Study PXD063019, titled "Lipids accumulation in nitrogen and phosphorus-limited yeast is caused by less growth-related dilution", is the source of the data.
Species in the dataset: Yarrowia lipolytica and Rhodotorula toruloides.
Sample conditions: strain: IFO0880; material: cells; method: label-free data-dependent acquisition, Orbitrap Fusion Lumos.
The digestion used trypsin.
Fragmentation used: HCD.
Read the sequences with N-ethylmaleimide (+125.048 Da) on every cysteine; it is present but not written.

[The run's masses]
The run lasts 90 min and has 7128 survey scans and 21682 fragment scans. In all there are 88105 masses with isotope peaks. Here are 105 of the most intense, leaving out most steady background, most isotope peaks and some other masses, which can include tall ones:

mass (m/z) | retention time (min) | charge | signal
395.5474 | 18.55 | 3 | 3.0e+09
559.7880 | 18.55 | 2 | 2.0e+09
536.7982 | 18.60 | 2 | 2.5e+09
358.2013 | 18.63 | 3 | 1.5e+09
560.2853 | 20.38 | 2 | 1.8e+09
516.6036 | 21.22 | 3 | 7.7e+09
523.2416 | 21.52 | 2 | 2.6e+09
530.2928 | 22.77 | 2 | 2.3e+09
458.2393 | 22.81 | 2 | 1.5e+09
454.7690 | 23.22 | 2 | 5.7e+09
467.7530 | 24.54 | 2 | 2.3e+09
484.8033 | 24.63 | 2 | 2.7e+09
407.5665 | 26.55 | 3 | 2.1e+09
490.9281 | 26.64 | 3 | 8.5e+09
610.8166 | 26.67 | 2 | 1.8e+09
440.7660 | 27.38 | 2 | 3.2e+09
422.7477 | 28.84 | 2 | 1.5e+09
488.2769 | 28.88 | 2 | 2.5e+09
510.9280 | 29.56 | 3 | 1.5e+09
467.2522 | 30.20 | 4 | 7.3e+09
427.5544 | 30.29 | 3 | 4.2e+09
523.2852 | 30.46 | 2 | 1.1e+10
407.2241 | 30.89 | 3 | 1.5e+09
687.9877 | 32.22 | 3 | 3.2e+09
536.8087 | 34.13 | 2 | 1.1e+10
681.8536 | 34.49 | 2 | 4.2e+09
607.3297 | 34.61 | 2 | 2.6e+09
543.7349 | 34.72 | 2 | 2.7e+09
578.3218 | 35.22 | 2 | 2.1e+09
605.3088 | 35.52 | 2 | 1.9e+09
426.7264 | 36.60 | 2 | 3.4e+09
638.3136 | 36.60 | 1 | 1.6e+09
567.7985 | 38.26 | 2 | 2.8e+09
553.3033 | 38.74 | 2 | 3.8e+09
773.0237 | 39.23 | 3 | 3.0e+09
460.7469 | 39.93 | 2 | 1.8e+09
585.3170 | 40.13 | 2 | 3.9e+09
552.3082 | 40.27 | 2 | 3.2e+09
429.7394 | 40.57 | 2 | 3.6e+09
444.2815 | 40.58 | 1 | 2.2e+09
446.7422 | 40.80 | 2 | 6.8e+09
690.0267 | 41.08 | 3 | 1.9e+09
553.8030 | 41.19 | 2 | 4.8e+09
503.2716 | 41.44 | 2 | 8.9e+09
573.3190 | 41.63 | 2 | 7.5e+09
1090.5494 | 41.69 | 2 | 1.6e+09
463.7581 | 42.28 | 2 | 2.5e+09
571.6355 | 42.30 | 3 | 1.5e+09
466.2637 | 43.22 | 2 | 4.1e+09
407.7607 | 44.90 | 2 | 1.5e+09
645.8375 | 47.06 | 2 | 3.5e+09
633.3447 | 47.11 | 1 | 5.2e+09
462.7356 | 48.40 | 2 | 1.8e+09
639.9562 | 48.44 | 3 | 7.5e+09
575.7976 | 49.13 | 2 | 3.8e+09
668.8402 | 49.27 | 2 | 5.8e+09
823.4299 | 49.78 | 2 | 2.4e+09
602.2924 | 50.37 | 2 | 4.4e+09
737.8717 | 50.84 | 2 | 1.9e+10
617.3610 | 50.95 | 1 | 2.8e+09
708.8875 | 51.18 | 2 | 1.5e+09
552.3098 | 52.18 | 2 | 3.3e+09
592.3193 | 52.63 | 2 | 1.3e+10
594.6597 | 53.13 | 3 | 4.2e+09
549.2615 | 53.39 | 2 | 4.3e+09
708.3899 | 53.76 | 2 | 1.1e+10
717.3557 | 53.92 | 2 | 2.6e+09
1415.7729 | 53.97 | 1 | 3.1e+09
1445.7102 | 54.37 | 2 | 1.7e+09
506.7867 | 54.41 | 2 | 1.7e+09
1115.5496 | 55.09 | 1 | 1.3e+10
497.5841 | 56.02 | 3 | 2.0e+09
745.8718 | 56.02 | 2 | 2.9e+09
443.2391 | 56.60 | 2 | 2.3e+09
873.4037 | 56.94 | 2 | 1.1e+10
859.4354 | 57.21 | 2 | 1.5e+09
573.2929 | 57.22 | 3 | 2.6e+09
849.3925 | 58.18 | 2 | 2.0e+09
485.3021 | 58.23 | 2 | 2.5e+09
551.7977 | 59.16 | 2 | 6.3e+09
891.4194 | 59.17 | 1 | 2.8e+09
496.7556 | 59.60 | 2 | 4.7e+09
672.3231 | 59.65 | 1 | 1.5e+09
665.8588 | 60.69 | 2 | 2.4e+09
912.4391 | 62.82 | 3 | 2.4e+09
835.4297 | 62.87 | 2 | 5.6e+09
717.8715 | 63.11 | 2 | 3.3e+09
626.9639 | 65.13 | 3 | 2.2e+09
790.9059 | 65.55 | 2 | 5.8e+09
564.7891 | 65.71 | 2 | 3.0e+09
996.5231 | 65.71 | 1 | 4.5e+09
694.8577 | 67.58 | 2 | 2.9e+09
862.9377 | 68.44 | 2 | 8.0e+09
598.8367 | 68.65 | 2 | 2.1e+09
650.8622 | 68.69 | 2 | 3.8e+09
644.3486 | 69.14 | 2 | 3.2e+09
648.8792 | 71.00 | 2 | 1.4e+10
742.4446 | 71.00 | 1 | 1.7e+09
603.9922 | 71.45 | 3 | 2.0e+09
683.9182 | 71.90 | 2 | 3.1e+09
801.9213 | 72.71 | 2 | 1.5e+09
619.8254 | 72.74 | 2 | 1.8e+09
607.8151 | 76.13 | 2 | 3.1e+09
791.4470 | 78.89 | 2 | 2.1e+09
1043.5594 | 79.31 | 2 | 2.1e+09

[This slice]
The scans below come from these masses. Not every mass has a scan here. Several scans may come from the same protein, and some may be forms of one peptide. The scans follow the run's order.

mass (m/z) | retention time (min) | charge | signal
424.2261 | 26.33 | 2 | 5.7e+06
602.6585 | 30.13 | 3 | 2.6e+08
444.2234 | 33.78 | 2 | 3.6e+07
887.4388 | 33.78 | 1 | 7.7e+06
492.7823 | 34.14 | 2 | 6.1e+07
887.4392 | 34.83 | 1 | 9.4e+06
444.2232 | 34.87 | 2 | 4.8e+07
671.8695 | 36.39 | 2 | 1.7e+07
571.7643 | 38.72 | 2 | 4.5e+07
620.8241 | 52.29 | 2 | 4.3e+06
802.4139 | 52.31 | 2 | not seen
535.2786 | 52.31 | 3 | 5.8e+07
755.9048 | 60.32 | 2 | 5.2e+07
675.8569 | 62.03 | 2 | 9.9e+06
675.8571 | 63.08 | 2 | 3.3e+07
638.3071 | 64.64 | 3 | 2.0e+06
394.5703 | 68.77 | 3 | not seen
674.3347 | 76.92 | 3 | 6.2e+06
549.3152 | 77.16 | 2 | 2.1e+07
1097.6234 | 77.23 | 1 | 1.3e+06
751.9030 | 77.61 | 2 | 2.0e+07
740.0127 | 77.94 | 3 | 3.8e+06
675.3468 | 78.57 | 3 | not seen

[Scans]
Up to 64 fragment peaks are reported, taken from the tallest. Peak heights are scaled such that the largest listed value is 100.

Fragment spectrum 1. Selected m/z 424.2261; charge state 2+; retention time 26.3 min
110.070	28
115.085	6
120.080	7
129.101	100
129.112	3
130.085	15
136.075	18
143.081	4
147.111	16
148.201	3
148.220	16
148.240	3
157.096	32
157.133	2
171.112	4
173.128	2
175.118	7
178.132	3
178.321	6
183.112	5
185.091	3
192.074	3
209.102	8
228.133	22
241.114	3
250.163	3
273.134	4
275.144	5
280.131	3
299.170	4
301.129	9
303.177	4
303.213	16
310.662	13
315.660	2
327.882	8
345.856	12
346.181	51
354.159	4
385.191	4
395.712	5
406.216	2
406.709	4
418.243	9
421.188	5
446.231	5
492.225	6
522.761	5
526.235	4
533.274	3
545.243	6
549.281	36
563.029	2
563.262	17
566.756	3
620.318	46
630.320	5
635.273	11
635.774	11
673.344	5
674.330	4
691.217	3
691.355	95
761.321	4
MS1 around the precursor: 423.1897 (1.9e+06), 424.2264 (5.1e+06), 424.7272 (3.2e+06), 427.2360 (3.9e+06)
Candidate sequences:
1. GVAAMDRK	0.99
Protein: Inositol hexakisphosphate and diphosphoinositol-pentakisphosphate kinase (AAT19DRAFT_10341, A0A2T0A0H9)
Fragment annotation: 115.085 [internal AA-CO] | 129.101 [a2] | 129.112 [imm. R] | 130.085 [y1-NH3] | 143.081 [internal AA] | 147.111 [y1] | 157.096 [b2] | 171.112 [internal VA] | 228.133 [b3] | 275.144 [y4(2+)] | 299.170 [b4] | 303.213 [y2] | 310.662 [y5(2+)] | 346.181 [y6(2+)] | 395.712 [y7(2+)] | 418.243 [y3] | 545.243 [b6] | 549.281 [y4] | 620.318 [y5] | 673.344 [y6-H2O] | 674.330 [y6-NH3] | 691.355 [y6]

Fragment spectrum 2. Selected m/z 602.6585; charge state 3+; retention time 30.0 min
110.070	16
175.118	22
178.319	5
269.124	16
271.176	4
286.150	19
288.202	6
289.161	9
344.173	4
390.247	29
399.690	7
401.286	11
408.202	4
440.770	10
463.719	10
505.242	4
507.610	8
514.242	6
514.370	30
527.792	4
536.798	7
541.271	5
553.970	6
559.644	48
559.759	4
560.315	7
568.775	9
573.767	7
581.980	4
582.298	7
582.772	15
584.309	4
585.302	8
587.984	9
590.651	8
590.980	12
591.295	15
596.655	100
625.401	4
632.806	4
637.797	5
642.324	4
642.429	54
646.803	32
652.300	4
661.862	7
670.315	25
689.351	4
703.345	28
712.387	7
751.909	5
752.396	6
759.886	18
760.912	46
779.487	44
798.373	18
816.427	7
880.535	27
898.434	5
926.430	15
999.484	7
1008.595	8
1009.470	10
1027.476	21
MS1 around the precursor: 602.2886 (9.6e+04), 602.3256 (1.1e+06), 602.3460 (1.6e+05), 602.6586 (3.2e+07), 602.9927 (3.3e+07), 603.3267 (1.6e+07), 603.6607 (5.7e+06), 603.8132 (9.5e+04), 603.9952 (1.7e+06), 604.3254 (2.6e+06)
Candidate sequences:
1. ERPTGEQQTHQLIIR	0.99
Protein: Inositol hexakisphosphate and diphosphoinositol-pentakisphosphate kinase (AAT19DRAFT_10341, A0A2T0A0H9)
Fragment annotation: 110.070 [imm. H] | 175.118 [y1] | 269.124 [b2-NH3] | 271.176 [y2-NH3] | 286.150 [b2] | 288.202 [y2] | 390.247 [y6(2+)] | 399.690 [b7(2+)] | 401.286 [y3] | 440.770 [y7(2+)] | 463.719 [b8(2+)] | 505.242 [b9-H2O(2+)] | 507.610 [y13(3+)] | 514.242 [b9(2+)] | 514.370 [y4] | 541.271 [b5] | 559.644 [y14(3+)] | 560.315 [y9-NH3(2+)] | 573.767 [b10-H2O(2+)] | 582.772 [b10(2+)] | 596.655 [precursor-H2O(3+)] | 625.401 [y5-NH3] | 637.797 [b11-H2O(2+)] | 642.324 [a6] | 642.429 [y5] | 646.803 [b11(2+)] | 652.300 [b6-H2O] | 661.862 [y11(2+)] | 670.315 [b6] | 703.345 [b12(2+)] | 712.387 [y12(2+)] | 751.909 [y13-H2O(2+)] | 752.396 [y13-NH3(2+)] | 759.886 [b13(2+)] | 760.912 [y13(2+)] | 779.487 [y6] | 798.373 [b7] | 816.427 [b14(2+)] | 880.535 [y7] | 898.434 [a8] | 926.430 [b8] | 999.484 [a9] | 1008.595 [y8] | 1009.470 [b9-H2O] | 1027.476 [b9]

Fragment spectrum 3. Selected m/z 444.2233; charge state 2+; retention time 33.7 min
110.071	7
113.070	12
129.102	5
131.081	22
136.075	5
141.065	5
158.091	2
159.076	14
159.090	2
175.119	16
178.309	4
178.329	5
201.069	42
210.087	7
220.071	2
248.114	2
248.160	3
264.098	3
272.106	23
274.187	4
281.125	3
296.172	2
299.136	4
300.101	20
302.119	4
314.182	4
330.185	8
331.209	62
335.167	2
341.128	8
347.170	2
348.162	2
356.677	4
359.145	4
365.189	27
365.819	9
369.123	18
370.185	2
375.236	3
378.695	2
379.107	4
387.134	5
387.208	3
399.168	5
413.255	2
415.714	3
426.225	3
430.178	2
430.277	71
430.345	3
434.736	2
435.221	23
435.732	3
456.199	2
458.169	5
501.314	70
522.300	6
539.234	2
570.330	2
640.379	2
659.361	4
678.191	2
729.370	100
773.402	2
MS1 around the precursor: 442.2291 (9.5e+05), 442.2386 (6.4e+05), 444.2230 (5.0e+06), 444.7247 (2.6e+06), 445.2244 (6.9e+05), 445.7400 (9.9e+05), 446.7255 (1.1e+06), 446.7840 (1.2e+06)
Candidate sequences:
1. GTCAVGVR	0.99
Protein: BY PROTMAP: gi|472583753|gb|EMS21377.1| 20S proteasome subunit alpha 4 [Rhodosporidium toruloides NP11] gi|647402171|emb|CDR48451.1| RHTO0S18e00342g1_1 [Rhodosporidium toruloides] (FGENESH: predicted gene_4.118, A0A0K3CH20)
Fragment annotation: 131.081 [a2] | 141.065 [b2-H2O] | 158.091 [y1-NH3] | 159.076 [b2] | 175.119 [y1] | 272.106 [internal CA-CO] | 274.187 [y2] | 300.101 [internal CA] | 314.182 [y3-NH3] | 331.209 [y3] | 356.677 [y6-NH3(2+)] | 365.189 [y6(2+)] | 369.123 [b3-H2O] | 387.134 [b3] | 399.168 [internal CAV] | 413.255 [y4-NH3] | 415.714 [y7(2+)] | 430.178 [a4] | 430.277 [y4] | 435.221 [precursor-H2O(2+)] | 458.169 [b4] | 501.314 [y5] | 539.234 [b5-H2O] | 729.370 [y6]

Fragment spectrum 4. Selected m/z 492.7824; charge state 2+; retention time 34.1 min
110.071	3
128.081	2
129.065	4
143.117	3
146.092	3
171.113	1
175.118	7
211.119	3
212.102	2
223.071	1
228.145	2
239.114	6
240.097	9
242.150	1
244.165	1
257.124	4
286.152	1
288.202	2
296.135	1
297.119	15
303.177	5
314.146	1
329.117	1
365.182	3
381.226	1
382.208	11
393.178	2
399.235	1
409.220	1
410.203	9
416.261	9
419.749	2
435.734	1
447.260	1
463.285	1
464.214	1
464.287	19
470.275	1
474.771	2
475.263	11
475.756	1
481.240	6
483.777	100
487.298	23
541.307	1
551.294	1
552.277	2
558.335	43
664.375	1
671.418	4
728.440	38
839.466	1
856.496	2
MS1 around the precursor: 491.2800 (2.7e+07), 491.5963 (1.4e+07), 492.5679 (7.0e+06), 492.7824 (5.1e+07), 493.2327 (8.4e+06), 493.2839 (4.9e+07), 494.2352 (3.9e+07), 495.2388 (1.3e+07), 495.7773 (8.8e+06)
Candidate sequences:
1. QQGLAALQR	0.99
Protein: glycogenin glucosyltransferase (FGENESH: predicted gene_5.218, A0A0K3CE13)
Fragment annotation: 143.117 [internal GL-CO] | 171.113 [internal GL] | 175.118 [y1] | 239.114 [b2-H2O] | 240.097 [b2-NH3] | 242.150 [internal LQ] | 257.124 [b2] | 286.152 [a3] | 296.135 [b3-H2O] | 297.119 [b3-NH3] | 303.177 [y2] | 314.146 [b3] | 399.235 [y3-NH3] | 409.220 [b4-H2O] | 410.203 [b4-NH3] | 416.261 [y3] | 470.275 [y4-NH3] | 481.240 [b5-NH3] | 483.777 [precursor-H2O(2+)] | 487.298 [y4] | 541.307 [y5-NH3] | 551.294 [b6-H2O] | 552.277 [b6-NH3] | 558.335 [y5] | 664.375 [b7-H2O] | 671.418 [y6] | 728.440 [y7] | 839.466 [y8-NH3] | 856.496 [y8]

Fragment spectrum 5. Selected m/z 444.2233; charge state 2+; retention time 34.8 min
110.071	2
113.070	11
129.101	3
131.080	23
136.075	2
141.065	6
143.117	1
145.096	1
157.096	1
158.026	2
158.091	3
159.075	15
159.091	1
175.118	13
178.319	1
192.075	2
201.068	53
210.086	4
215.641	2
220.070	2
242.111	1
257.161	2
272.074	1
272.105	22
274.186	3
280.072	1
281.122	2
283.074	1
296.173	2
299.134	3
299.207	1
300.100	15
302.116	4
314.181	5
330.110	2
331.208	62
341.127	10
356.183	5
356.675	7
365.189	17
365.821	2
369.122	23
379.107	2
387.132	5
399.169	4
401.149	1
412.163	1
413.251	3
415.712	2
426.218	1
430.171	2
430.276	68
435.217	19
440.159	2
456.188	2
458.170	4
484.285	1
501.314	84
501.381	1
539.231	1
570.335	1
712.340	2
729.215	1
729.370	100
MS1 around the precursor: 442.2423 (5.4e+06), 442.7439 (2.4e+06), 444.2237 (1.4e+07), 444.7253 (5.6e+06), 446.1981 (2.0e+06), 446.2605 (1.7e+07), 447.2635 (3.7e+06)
The same precursor as scan 3. The peaks in common include that scan's y1, y2, y3, y4, y5, y6, y6(2+) and y7(2+).
Candidate sequences:
1. GTCAVGVR	0.99
Protein: BY PROTMAP: gi|472583753|gb|EMS21377.1| 20S proteasome subunit alpha 4 [Rhodosporidium toruloides NP11] gi|647402171|emb|CDR48451.1| RHTO0S18e00342g1_1 [Rhodosporidium toruloides] (FGENESH: predicted gene_4.118, A0A0K3CH20)
Fragment annotation: 129.101 [internal VG-CO] | 131.080 [a2] | 141.065 [b2-H2O] | 157.096 [internal VG] | 158.091 [y1-NH3] | 159.075 [b2] | 175.118 [y1] | 215.641 [y4(2+)] | 257.161 [y2-NH3] | 272.105 [internal CA-CO] | 274.186 [y2] | 300.100 [internal CA] | 302.116 [internal TC-CO] | 314.181 [y3-NH3] | 330.110 [internal TC] | 331.208 [y3] | 356.675 [y6-NH3(2+)] | 365.189 [y6(2+)] | 369.122 [b3-H2O] | 387.132 [b3] | 399.169 [internal CAV] | 401.149 [internal TCA] | 413.251 [y4-NH3] | 415.712 [y7(2+)] | 430.171 [a4] | 430.276 [y4] | 435.217 [precursor-H2O(2+)] | 440.159 [b4-H2O] | 456.188 [internal CAVG] | 458.170 [b4] | 484.285 [y5-NH3] | 501.314 [y5] | 539.231 [b5-H2O] | 712.340 [y6-NH3] | 729.370 [y6]

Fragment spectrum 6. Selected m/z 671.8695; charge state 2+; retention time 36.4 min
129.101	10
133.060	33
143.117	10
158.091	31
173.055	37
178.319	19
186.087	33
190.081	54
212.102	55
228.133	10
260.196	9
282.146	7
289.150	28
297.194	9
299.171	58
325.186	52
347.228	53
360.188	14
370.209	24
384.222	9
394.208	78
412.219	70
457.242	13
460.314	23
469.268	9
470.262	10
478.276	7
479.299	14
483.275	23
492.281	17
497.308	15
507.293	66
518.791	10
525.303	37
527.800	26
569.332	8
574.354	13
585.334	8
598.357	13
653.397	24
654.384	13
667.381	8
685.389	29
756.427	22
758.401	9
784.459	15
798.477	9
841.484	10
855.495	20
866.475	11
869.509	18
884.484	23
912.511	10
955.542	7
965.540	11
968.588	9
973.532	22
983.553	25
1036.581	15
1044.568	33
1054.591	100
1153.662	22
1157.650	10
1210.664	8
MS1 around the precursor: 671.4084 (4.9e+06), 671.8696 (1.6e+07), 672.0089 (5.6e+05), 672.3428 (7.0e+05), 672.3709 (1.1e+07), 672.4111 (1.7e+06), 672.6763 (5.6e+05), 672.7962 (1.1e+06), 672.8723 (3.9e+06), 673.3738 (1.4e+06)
Candidate sequences:
1. ANLAVKEDALNGK	0.45
2. none of these	0.55
Protein: Uncharacterized protein (B0I71DRAFT_148072, A0A1D8N649, Yarrowia lipolytica), if the peptide is right
Fragment annotation: 129.101 [y1-H2O] | 158.091 [a2] | 186.087 [b2] | 282.146 [b3-NH3] | 299.171 [b3] | 370.209 [b4] | 412.219 [b8-H2O(2+)] | 973.532 [y9] | 1044.568 [y10] | 1157.650 [y11]

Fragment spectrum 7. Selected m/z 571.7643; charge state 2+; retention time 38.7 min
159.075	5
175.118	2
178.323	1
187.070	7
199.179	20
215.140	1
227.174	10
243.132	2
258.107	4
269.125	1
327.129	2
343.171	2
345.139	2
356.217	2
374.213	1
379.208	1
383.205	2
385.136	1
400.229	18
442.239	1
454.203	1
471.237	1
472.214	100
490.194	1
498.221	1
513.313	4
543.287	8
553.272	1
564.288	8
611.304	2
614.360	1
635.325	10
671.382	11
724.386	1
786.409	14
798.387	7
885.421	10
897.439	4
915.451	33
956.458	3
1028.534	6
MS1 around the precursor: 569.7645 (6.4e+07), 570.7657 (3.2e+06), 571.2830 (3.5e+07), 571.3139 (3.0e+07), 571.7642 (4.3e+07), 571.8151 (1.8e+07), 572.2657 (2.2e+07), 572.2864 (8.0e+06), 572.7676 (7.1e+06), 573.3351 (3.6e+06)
Candidate sequences:
1. DAASYAGQFGR	0.99
Protein: Uncharacterized protein (AAT19DRAFT_9769, A0A2T0A0X9)
Fragment annotation: 159.075 [a2] | 175.118 [y1] | 187.070 [b2] | 258.107 [b3] | 327.129 [b4-H2O] | 345.139 [b4] | 379.208 [y3] | 490.194 [b5-H2O] | 564.288 [y5] | 635.325 [y6] | 798.387 [y7] | 885.421 [y8] | 956.458 [y9]
Further peaks fit a co-eluting peptide: ILEDGTIPQR (2+, m/z 571.31): 227.174 [b2] | 356.217 [b3] | 400.229 [y3] | 513.313 [y4] | 614.360 [y5] | 671.382 [y6] | 786.409 [y7] | 915.451 [y8] | 1028.534 [y9]

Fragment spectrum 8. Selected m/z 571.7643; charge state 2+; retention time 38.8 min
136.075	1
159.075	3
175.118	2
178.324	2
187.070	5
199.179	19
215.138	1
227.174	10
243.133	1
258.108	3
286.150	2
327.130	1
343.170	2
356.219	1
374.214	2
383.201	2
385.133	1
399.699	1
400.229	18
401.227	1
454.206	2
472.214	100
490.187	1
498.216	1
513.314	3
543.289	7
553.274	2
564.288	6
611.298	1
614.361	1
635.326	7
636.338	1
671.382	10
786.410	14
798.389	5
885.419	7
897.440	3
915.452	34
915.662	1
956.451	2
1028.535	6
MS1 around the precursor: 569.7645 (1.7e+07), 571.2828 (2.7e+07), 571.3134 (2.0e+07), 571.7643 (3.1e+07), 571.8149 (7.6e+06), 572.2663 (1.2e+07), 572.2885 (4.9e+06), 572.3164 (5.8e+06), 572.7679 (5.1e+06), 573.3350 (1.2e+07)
The same precursor as scan 7 and at about the same time. Recurring here: that scan's b2, b3, y1, y5, y6, y7, y8 and y9.
Candidate sequences:
1. DAASYAGQFGR	0.99
Protein: Uncharacterized protein (AAT19DRAFT_9769, A0A2T0A0X9)
Fragment annotation: 136.075 [imm. Y] | 159.075 [a2] | 175.118 [y1] | 187.070 [b2] | 258.108 [b3] | 327.130 [b4-H2O] | 399.699 [y7(2+)] | 490.187 [b5-H2O] | 564.288 [y5] | 635.326 [y6] | 798.389 [y7] | 885.419 [y8] | 956.451 [y9]
Further peaks fit a co-eluting peptide: ILEDGTIPQR (2+, m/z 571.31): 227.174 [b2] | 356.219 [b3] | 400.229 [y3] | 513.314 [y4] | 614.361 [y5] | 671.382 [y6] | 786.410 [y7] | 915.452 [y8] | 1028.535 [y9]

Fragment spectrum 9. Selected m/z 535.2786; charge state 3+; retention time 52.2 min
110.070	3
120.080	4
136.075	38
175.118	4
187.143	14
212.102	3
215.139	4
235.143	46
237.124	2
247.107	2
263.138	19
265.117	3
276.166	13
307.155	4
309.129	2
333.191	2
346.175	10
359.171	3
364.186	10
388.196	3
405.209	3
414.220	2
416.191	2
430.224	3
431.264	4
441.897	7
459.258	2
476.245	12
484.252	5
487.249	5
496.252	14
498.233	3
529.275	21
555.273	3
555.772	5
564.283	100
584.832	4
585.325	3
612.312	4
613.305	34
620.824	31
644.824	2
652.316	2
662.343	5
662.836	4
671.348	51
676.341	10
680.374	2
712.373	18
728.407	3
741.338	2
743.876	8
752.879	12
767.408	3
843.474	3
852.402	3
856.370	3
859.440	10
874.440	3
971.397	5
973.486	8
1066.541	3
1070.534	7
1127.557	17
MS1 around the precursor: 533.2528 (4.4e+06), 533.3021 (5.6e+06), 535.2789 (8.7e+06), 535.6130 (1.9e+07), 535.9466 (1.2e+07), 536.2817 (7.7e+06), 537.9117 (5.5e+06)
Candidate sequences:
1. VYTLGPNFVHAETR	0.99
Protein: Inositol hexakisphosphate and diphosphoinositol-pentakisphosphate kinase (AAT19DRAFT_10341, A0A2T0A0H9)
Fragment annotation: 110.070 [imm. H] | 120.080 [imm. F] | 136.075 [imm. Y] | 175.118 [y1] | 187.143 [internal TL-CO] | 212.102 [internal PN] | 215.139 [internal TL] | 235.143 [a2] | 237.124 [internal YT-CO] | 247.107 [internal YT-H2O] | 263.138 [b2] | 265.117 [internal YT] | 276.166 [y2] | 307.155 [y5(2+)] | 346.175 [b3-H2O] | 359.171 [internal PNF] | 364.186 [b3] | 405.209 [y3] | 414.220 [y11(3+)] | 416.191 [internal GPNF] | 430.224 [y7(2+)] | 459.258 [b4-H2O] | 476.245 [y4] | 487.249 [y8(2+)] | 529.275 [precursor-H2O(3+)] | 555.273 [y10-H2O(2+)] | 555.772 [y10-NH3(2+)] | 564.283 [y10(2+)] | 612.312 [y11-NH3(2+)] | 613.305 [y5] | 620.824 [y11(2+)] | 662.343 [y12-H2O(2+)] | 662.836 [y12-NH3(2+)] | 671.348 [y12(2+)] | 712.373 [y6] | 743.876 [y13-H2O(2+)] | 752.879 [y13(2+)] | 859.440 [y7] | 874.440 [b8-H2O] | 973.486 [y8] | 1070.534 [y9] | 1127.557 [y10]

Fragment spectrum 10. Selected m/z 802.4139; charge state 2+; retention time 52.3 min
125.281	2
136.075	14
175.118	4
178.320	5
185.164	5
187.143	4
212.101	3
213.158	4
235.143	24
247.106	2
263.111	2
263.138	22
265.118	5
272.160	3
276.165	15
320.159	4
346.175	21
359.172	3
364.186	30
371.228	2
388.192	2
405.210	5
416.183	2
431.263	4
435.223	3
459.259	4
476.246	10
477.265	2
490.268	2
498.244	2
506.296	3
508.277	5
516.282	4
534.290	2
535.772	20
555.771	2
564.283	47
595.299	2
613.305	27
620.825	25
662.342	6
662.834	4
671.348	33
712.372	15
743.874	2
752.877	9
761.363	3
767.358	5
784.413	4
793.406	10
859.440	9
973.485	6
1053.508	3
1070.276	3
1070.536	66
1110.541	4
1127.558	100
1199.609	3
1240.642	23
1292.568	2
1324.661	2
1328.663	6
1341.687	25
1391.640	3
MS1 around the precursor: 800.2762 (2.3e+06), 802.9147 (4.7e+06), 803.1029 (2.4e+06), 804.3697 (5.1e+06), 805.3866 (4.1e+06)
Same neutral mass as scan 9, at another charge and at about the same time. Shared peaks include scan 9's y7, y8, y9, y10, y10(2+), y11(2+), y12(2+) and y13(2+).
Candidate sequences:
1. VYTLGPNFVHAETR	0.99
Protein: Inositol hexakisphosphate and diphosphoinositol-pentakisphosphate kinase (AAT19DRAFT_10341, A0A2T0A0H9)
Fragment annotation: 136.075 [imm. Y] | 175.118 [y1] | 212.101 [internal PN] | 235.143 [a2] | 247.106 [internal YT-H2O] | 263.138 [b2] | 265.118 [internal YT] | 272.160 [internal TLG] | 276.165 [y2] | 346.175 [b3-H2O] | 359.172 [internal PNF] | 364.186 [b3] | 405.210 [y3] | 435.223 [internal YTLG] | 459.259 [b4-H2O] | 476.246 [y4] | 477.265 [b4] | 498.244 [internal NFVH] | 506.296 [a5] | 516.282 [b5-H2O] | 534.290 [b5] | 535.772 [y9(2+)] | 555.771 [y10-NH3(2+)] | 564.283 [y10(2+)] | 595.299 [y5-H2O] | 613.305 [y5] | 620.825 [y11(2+)] | 662.342 [y12-H2O(2+)] | 662.834 [y12-NH3(2+)] | 671.348 [y12(2+)] | 712.372 [y6] | 743.874 [y13-H2O(2+)] | 752.877 [y13(2+)] | 793.406 [precursor-H2O(2+)] | 859.440 [y7] | 973.485 [y8] | 1053.508 [y9-NH3] | 1070.536 [y9] | 1110.541 [y10-NH3] | 1127.558 [y10] | 1199.609 [b11] | 1240.642 [y11] | 1324.661 [y12-NH3] | 1328.663 [b12] | 1341.687 [y12]

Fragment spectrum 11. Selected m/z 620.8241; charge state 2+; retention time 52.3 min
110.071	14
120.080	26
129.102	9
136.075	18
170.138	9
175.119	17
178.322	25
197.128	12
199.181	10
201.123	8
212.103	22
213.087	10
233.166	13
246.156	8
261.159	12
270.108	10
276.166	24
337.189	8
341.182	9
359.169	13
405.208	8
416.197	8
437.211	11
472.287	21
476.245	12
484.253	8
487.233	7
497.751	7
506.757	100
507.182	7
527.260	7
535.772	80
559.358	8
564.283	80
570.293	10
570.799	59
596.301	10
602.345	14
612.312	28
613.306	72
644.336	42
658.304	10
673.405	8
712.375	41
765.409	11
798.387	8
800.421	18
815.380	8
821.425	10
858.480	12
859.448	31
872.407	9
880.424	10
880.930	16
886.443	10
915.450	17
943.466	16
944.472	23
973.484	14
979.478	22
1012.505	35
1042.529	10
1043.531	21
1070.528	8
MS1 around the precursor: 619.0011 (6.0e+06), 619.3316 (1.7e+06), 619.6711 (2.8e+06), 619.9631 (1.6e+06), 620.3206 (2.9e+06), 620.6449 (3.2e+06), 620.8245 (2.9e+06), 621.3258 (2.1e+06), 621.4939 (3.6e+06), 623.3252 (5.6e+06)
Compared with scan 10, this peptide measures about 363.18 Da lighter. Shared peaks include scan 10's y4, y5, y6, y7, y8, y9, y9(2+) and y10(2+).
Candidate sequences:
1. LGPNFVHAETR	0.99
Protein: Inositol hexakisphosphate and diphosphoinositol-pentakisphosphate kinase (AAT19DRAFT_10341, A0A2T0A0H9)
Fragment annotation: 110.071 [imm. H] | 120.080 [imm. F] | 175.119 [y1] | 276.166 [y2] | 359.169 [internal PNF] | 405.208 [y3] | 437.211 [internal VHAE] | 476.245 [y4] | 527.260 [y9-NH3(2+)] | 535.772 [y9(2+)] | 564.283 [y10(2+)] | 612.312 [precursor-NH3(2+)] | 613.306 [y5] | 712.375 [y6] | 765.409 [b7] | 859.448 [y7] | 973.484 [y8] | 1070.528 [y9]

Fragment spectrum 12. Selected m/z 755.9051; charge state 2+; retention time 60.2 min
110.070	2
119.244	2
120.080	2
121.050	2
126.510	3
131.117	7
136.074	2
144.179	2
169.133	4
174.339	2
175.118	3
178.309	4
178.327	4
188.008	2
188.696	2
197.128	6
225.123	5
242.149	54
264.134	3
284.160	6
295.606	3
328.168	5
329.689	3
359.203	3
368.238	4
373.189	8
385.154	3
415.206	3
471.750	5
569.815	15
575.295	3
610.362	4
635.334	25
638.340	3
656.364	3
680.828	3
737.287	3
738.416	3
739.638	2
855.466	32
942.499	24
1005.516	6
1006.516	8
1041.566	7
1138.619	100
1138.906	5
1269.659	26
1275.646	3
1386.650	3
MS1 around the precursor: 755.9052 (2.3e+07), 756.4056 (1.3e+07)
Candidate sequences:
1. LQMPVSPASGALSPR	0.99
Protein: glycogenin glucosyltransferase (FGENESH: predicted gene_5.218, A0A0K3CE13)
Fragment annotation: 169.133 [internal PV-CO] | 175.118 [y1] | 197.128 [internal PV] | 225.123 [b2-NH3] | 242.149 [b2] | 284.160 [internal PVS] | 328.168 [internal MPV] | 359.203 [y3] | 373.189 [b3] | 471.750 [y10(2+)] | 569.815 [y12(2+)] | 635.334 [y13(2+)] | 855.466 [y9] | 942.499 [y10] | 1041.566 [y11] | 1138.619 [y12] | 1269.659 [y13]

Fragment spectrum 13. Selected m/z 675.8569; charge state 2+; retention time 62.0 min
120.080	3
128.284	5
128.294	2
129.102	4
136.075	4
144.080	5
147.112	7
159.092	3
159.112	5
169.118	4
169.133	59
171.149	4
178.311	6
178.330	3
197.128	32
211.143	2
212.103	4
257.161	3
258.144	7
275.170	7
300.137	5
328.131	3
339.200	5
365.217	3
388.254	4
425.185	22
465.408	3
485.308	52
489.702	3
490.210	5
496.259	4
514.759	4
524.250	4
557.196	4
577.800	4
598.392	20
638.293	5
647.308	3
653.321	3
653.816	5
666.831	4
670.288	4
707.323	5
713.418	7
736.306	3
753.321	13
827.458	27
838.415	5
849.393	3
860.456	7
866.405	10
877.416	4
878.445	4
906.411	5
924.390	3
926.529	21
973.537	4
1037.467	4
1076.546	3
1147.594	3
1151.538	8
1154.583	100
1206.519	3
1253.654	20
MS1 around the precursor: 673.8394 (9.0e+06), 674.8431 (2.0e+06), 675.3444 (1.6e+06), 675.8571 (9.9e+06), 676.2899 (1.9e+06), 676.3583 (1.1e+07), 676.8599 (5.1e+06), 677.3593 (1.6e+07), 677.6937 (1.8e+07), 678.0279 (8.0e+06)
Candidate sequences:
1. PVCVNDLPLQK	0.99
Protein: Inositol hexakisphosphate and diphosphoinositol-pentakisphosphate kinase (AAT19DRAFT_10341, A0A2T0A0H9)
Fragment annotation: 129.102 [y1-H2O] | 147.112 [y1] | 169.133 [a2] | 197.128 [b2] | 211.143 [internal LP] | 257.161 [y2-H2O] | 258.144 [y2-NH3] | 275.170 [y2] | 300.137 [internal VC-CO] | 328.131 [internal VC] | 339.200 [internal PLQ] | 388.254 [y3] | 425.185 [b3] | 485.308 [y4] | 496.259 [a4] | 524.250 [b4] | 577.800 [y9(2+)] | 598.392 [y5] | 638.293 [b5] | 713.418 [y6] | 753.321 [b6] | 827.458 [y7] | 838.415 [a7] | 866.405 [b7] | 926.529 [y8] | 1076.546 [b9] | 1154.583 [y9] | 1253.654 [y10]

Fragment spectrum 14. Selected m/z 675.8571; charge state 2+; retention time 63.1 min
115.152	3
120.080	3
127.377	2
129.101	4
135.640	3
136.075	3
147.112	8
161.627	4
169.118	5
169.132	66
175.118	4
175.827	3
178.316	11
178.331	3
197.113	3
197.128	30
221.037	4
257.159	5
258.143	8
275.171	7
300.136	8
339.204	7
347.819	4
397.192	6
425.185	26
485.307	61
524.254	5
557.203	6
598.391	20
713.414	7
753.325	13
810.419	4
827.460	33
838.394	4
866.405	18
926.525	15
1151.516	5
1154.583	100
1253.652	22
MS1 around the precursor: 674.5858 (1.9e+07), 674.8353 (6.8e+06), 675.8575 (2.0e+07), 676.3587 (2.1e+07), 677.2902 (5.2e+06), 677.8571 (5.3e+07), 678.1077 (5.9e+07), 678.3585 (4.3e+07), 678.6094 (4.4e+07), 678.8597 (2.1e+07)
Same precursor as scan 13. The peaks in common include scan 13's y2, y4, y5, y6, y7, y8, y9 and y10.
Candidate sequences:
1. PVCVNDLPLQK	0.99
Protein: Inositol hexakisphosphate and diphosphoinositol-pentakisphosphate kinase (AAT19DRAFT_10341, A0A2T0A0H9)
Fragment annotation: 129.101 [y1-H2O] | 147.112 [y1] | 169.132 [a2] | 197.128 [b2] | 257.159 [y2-H2O] | 258.143 [y2-NH3] | 275.171 [y2] | 339.204 [internal PLQ] | 397.192 [a3] | 425.185 [b3] | 485.307 [y4] | 524.254 [b4] | 557.203 [internal CVND] | 598.391 [y5] | 713.414 [y6] | 753.325 [b6] | 827.460 [y7] | 866.405 [b7] | 926.525 [y8] | 1154.583 [y9] | 1253.652 [y10]

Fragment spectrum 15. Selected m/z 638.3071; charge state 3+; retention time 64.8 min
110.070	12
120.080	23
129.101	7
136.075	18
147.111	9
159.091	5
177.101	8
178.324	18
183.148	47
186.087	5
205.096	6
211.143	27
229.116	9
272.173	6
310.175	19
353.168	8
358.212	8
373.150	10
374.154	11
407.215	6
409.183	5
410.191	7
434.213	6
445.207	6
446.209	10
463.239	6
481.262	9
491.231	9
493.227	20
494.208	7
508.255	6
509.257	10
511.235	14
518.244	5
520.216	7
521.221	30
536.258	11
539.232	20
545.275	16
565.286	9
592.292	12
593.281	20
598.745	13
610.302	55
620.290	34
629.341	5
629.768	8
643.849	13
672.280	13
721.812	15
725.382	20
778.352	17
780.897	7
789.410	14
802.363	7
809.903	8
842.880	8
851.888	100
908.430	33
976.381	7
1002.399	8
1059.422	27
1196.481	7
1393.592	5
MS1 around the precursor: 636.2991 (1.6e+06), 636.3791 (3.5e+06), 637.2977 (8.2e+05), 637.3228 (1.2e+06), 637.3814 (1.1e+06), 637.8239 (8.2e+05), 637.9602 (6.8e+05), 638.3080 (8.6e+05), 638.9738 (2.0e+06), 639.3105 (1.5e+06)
Candidate sequences:
1. PLFLVFHGGSGSSDSDYK	0.99
Protein: Fructose-bisphosphate aldolase (B0I71DRAFT_158039, A0A1H6Q381, Yarrowia lipolytica)
Fragment annotation: 110.070 [imm. H] | 120.080 [imm. F] | 129.101 [y1-H2O] | 136.075 [imm. Y] | 147.111 [y1] | 183.148 [a2] | 211.143 [b2] | 310.175 [y2] | 358.212 [b3] | 598.745 [y12(2+)] | 672.280 [y13(2+)] | 721.812 [y14(2+)] | 778.352 [y15(2+)] | 842.880 [y16-H2O(2+)] | 851.888 [y16(2+)] | 908.430 [y17(2+)] | 1002.399 [y10] | 1059.422 [y11] | 1196.481 [y12]

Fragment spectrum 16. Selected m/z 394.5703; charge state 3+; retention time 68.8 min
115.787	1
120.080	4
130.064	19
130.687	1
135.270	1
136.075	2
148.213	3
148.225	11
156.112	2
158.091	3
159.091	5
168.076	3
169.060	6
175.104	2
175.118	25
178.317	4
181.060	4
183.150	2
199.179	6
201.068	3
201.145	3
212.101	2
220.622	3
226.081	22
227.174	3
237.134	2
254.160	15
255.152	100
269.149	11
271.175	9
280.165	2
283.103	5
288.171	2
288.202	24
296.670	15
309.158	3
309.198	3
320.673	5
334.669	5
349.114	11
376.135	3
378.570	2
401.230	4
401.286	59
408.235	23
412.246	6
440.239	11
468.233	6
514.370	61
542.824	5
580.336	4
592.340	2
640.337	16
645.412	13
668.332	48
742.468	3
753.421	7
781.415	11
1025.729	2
Candidate sequences:
1. PRWPMIILR	0.99
Protein: BY PROTMAP: gi|647398297|emb|CDR42071.1| RHTO0S06e09450g1_1 [Rhodosporidium toruloides] (FGENESH: predicted gene_3.560, A0A0K3CBI4)
Fragment annotation: 158.091 [y1-NH3] | 159.091 [imm. W] | 175.118 [y1] | 199.179 [internal II-CO] | 201.145 [y3(2+)] | 220.622 [b3(2+)] | 227.174 [internal II] | 237.134 [b2-NH3] | 254.160 [b2] | 269.149 [b4(2+)] | 271.175 [y2-NH3] | 288.202 [y2] | 334.669 [b5(2+)] | 401.286 [y3] | 412.246 [a3] | 440.239 [b3] | 514.370 [y4] | 542.824 [y8(2+)] | 640.337 [a5] | 645.412 [y5] | 668.332 [b5] | 742.468 [y6] | 753.421 [a6] | 781.415 [b6]

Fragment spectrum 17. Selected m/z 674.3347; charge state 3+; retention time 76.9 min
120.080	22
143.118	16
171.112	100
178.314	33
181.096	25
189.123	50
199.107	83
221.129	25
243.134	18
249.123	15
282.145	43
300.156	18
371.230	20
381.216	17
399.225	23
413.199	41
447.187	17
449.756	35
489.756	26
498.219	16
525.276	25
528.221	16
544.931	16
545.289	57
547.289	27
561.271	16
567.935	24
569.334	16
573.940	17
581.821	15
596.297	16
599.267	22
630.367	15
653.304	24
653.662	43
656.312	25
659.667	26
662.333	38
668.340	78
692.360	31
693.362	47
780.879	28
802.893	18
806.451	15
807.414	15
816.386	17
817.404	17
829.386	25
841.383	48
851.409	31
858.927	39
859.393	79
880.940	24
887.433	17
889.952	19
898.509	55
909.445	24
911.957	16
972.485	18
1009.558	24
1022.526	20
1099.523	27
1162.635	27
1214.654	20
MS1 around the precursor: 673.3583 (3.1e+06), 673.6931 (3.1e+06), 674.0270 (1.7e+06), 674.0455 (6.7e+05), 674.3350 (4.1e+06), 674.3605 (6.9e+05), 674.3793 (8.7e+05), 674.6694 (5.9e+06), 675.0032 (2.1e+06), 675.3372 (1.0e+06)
Candidate sequences: unidentified

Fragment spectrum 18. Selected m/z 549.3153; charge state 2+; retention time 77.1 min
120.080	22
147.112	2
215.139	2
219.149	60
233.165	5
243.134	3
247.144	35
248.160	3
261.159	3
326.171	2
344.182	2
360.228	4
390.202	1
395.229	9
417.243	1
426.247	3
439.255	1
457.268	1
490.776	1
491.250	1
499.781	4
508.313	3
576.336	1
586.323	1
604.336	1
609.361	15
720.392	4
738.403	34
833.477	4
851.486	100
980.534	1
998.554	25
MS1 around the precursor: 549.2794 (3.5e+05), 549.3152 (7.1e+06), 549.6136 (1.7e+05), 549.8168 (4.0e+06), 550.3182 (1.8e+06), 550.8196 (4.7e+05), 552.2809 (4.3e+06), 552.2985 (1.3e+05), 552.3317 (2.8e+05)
Candidate sequences:
1. VFLETIFTK	0.99
Protein: Inositol hexakisphosphate and diphosphoinositol-pentakisphosphate kinase (AAT19DRAFT_10341, A0A2T0A0H9)
Fragment annotation: 120.080 [imm. F] | 147.112 [y1] | 215.139 [internal TI] | 219.149 [a2] | 233.165 [internal FL-CO] | 243.134 [internal LE] | 247.144 [b2] | 248.160 [y2] | 261.159 [internal FL] | 326.171 [internal LET-H2O] | 344.182 [internal LET] | 360.228 [b3] | 390.202 [internal FLE] | 395.229 [y3] | 417.243 [y7-H2O(2+)] | 426.247 [y7(2+)] | 457.268 [internal LETI] | 490.776 [y8-H2O(2+)] | 491.250 [internal FLET] | 499.781 [y8(2+)] | 508.313 [y4] | 609.361 [y5] | 720.392 [y6-H2O] | 738.403 [y6] | 833.477 [y7-H2O] | 851.486 [y7] | 998.554 [y8]

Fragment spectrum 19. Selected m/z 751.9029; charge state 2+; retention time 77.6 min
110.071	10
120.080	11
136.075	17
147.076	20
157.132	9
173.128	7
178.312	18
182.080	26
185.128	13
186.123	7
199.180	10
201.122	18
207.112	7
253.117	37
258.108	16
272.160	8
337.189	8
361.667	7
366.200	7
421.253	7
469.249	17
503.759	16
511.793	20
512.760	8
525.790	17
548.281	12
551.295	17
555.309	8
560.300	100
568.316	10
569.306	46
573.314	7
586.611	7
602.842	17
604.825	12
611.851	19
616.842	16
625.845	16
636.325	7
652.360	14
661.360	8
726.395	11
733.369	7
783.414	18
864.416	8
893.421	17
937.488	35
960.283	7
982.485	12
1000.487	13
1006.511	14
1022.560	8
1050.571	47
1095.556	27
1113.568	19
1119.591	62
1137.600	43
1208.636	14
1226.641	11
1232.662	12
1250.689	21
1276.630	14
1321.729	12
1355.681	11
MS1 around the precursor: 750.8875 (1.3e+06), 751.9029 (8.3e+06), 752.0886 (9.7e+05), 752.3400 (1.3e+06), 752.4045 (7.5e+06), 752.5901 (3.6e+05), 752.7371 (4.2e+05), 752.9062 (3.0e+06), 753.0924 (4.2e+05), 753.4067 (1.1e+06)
Candidate sequences:
1. LLGHFGTGPGLSLAY	0.99
Protein: BY PROTMAP: gi|647398297|emb|CDR42071.1| RHTO0S06e09450g1_1 [Rhodosporidium toruloides] (FGENESH: predicted gene_3.560, A0A0K3CBI4)
Fragment annotation: 110.071 [imm. H] | 120.080 [imm. F] | 136.075 [imm. Y] | 157.132 [internal LA-CO] | 173.128 [internal LS-CO] | 182.080 [y1] | 185.128 [internal LA] | 199.180 [a2] | 201.122 [internal LS] | 253.117 [y2] | 272.160 [internal SLA] | 366.200 [y3] | 421.253 [b4] | 469.249 [b10(2+)] | 525.790 [b11(2+)] | 560.300 [b12-H2O(2+)] | 568.316 [b5] | 569.306 [b12(2+)] | 616.842 [b13-H2O(2+)] | 625.845 [b13(2+)] | 652.360 [b14-H2O(2+)] | 661.360 [b14(2+)] | 726.395 [b7] | 783.414 [b8] | 937.488 [b10] | 1050.571 [b11] | 1119.591 [b12-H2O] | 1137.600 [b12] | 1232.662 [b13-H2O] | 1250.689 [b13] | 1276.630 [y13] | 1321.729 [b14]

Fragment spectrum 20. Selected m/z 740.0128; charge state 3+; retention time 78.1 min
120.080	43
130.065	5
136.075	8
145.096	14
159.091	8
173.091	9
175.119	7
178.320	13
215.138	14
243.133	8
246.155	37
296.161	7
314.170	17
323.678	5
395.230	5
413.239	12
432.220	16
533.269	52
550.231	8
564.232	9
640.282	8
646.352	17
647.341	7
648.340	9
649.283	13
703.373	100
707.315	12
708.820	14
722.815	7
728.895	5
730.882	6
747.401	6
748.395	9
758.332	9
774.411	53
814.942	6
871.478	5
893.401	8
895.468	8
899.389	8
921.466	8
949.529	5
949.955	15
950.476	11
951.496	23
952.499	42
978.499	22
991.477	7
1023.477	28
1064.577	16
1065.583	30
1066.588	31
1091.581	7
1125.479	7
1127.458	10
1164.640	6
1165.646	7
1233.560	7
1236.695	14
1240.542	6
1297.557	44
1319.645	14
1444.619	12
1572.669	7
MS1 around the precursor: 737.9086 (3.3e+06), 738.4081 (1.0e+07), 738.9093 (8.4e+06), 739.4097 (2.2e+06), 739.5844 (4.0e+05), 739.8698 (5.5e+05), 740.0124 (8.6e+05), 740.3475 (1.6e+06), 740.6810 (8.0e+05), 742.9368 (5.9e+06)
Candidate sequences:
1. TAM[Oxidation]LDDHVCLGFAGLTADAR	0.99
Protein: BY PROTMAP: gi|472583753|gb|EMS21377.1| 20S proteasome subunit alpha 4 [Rhodosporidium toruloides NP11] gi|647402171|emb|CDR48451.1| RHTO0S18e00342g1_1 [Rhodosporidium toruloides] (FGENESH: predicted gene_4.118, A0A0K3CH20)
Fragment annotation: 120.080 [imm. F] | 145.096 [a2] | 173.091 [b2] | 175.119 [y1] | 215.138 [internal LT] | 246.155 [y2] | 323.678 [y6(2+)] | 432.220 [y4] | 533.269 [y5] | 564.232 [b9(2+)] | 640.282 [b11-H2O(2+)] | 646.352 [y6] | 649.283 [b11(2+)] | 703.373 [y7] | 722.815 [b12(2+)] | 758.332 [b13(2+)] | 774.411 [y8] | 893.401 [y16(2+)] | 899.389 [b8] | 921.466 [y9] | 949.955 [y17(2+)] | 978.499 [y10] | 991.477 [y18-CH4SO(2+)] | 1023.477 [y18(2+)] | 1091.581 [y11] | 1127.458 [b9] | 1233.560 [b11-CH4SO] | 1240.542 [b10] | 1297.557 [b11] | 1319.645 [y12] | 1444.619 [b12] | 1572.669 [b14]

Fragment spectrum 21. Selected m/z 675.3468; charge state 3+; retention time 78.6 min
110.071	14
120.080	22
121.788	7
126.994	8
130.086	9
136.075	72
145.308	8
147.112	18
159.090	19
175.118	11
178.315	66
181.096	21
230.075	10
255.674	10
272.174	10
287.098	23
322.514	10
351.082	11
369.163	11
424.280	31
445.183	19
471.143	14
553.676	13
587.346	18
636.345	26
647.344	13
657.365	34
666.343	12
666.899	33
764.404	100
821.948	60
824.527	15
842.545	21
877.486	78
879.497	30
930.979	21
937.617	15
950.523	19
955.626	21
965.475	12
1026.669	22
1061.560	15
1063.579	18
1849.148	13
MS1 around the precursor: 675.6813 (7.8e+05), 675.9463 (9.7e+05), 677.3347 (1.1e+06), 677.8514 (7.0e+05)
Candidate sequences: unidentified

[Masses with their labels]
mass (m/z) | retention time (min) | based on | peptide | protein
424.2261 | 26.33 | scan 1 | GVAAMDRK | Inositol hexakisphosphate and diphosphoinositol-pentakisphosphate kinase (A0A2T0A0H9)
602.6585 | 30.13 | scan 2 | ERPTGEQQTHQLIIR | Inositol hexakisphosphate and diphosphoinositol-pentakisphosphate kinase (A0A2T0A0H9)
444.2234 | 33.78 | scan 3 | GTCAVGVR | BY PROTMAP: gi|472583753|gb|EMS21377.1| 20S proteasome subunit alpha 4 [Rhodosporidium toruloides NP11] gi|647402171|emb|CDR48451.1| RHTO0S18e00342g1_1 [Rhodosporidium toruloides] (A0A0K3CH20)
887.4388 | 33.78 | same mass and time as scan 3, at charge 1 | GTCAVGVR | BY PROTMAP: gi|472583753|gb|EMS21377.1| 20S proteasome subunit alpha 4 [Rhodosporidium toruloides NP11] gi|647402171|emb|CDR48451.1| RHTO0S18e00342g1_1 [Rhodosporidium toruloides] (A0A0K3CH20)
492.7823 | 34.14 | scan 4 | QQGLAALQR | glycogenin glucosyltransferase (A0A0K3CE13)
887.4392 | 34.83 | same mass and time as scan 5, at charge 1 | GTCAVGVR | BY PROTMAP: gi|472583753|gb|EMS21377.1| 20S proteasome subunit alpha 4 [Rhodosporidium toruloides NP11] gi|647402171|emb|CDR48451.1| RHTO0S18e00342g1_1 [Rhodosporidium toruloides] (A0A0K3CH20)
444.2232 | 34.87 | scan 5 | GTCAVGVR | BY PROTMAP: gi|472583753|gb|EMS21377.1| 20S proteasome subunit alpha 4 [Rhodosporidium toruloides NP11] gi|647402171|emb|CDR48451.1| RHTO0S18e00342g1_1 [Rhodosporidium toruloides] (A0A0K3CH20)
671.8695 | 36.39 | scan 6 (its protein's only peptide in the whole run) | ANLAVKEDALNGK (only a guess) | Uncharacterized protein (A0A1D8N649), if the peptide is right (rests on one peptide)
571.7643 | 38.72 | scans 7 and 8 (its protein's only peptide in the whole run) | DAASYAGQFGR | Uncharacterized protein (A0A2T0A0X9) (rests on one peptide)
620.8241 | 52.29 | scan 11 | LGPNFVHAETR | Inositol hexakisphosphate and diphosphoinositol-pentakisphosphate kinase (A0A2T0A0H9)
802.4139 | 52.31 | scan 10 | VYTLGPNFVHAETR | Inositol hexakisphosphate and diphosphoinositol-pentakisphosphate kinase (A0A2T0A0H9)
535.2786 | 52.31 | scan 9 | VYTLGPNFVHAETR | Inositol hexakisphosphate and diphosphoinositol-pentakisphosphate kinase (A0A2T0A0H9)
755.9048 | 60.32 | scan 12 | LQMPVSPASGALSPR | glycogenin glucosyltransferase (A0A0K3CE13)
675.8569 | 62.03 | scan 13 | PVCVNDLPLQK | Inositol hexakisphosphate and diphosphoinositol-pentakisphosphate kinase (A0A2T0A0H9)
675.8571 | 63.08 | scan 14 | PVCVNDLPLQK | Inositol hexakisphosphate and diphosphoinositol-pentakisphosphate kinase (A0A2T0A0H9)
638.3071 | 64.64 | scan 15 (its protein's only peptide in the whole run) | PLFLVFHGGSGSSDSDYK | Fructose-bisphosphate aldolase (A0A1H6Q381) (rests on one peptide)
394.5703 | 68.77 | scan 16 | PRWPMIILR | BY PROTMAP: gi|647398297|emb|CDR42071.1| RHTO0S06e09450g1_1 [Rhodosporidium toruloides] (A0A0K3CBI4)
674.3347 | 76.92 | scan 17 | no label | -
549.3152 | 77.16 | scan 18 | VFLETIFTK | Inositol hexakisphosphate and diphosphoinositol-pentakisphosphate kinase (A0A2T0A0H9)
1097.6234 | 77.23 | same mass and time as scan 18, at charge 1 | VFLETIFTK | Inositol hexakisphosphate and diphosphoinositol-pentakisphosphate kinase (A0A2T0A0H9)
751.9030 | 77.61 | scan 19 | LLGHFGTGPGLSLAY | BY PROTMAP: gi|647398297|emb|CDR42071.1| RHTO0S06e09450g1_1 [Rhodosporidium toruloides] (A0A0K3CBI4)
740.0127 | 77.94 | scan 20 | TAM[Oxidation]LDDHVCLGFAGLTADAR | BY PROTMAP: gi|472583753|gb|EMS21377.1| 20S proteasome subunit alpha 4 [Rhodosporidium toruloides NP11] gi|647402171|emb|CDR48451.1| RHTO0S18e00342g1_1 [Rhodosporidium toruloides] (A0A0K3CH20)
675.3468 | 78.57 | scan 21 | no label | -

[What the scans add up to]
- Scans 1, 2, 9, 10, 11, 13, 14 and 18: 6 peptides of Inositol hexakisphosphate and diphosphoinositol-pentakisphosphate kinase (AAT19DRAFT_10341, A0A2T0A0H9). These scans cover residues 21-28, 93-103, 247-260, 539-553 and 700-708 of its 952 residues.
- Scans 3, 5 and 20: 2 peptides of BY PROTMAP: gi|472583753|gb|EMS21377.1| 20S proteasome subunit alpha 4 [Rhodosporidium toruloides NP11] gi|647402171|emb|CDR48451.1| RHTO0S18e00342g1_1 [Rhodosporidium toruloides] (FGENESH: predicted gene_4.118, A0A0K3CH20). These scans cover residues 30-37 and 63-82 of its 284 residues.
- Scans 4 and 12: 2 peptides of glycogenin glucosyltransferase (FGENESH: predicted gene_5.218, A0A0K3CE13). These scans cover residues 745-759 and 804-812 of its 859 residues.
- Scans 16 and 19: 2 peptides of BY PROTMAP: gi|647398297|emb|CDR42071.1| RHTO0S06e09450g1_1 [Rhodosporidium toruloides] (FGENESH: predicted gene_3.560, A0A0K3CBI4). These scans cover residues 85-99 and 329-337 of its 866 residues.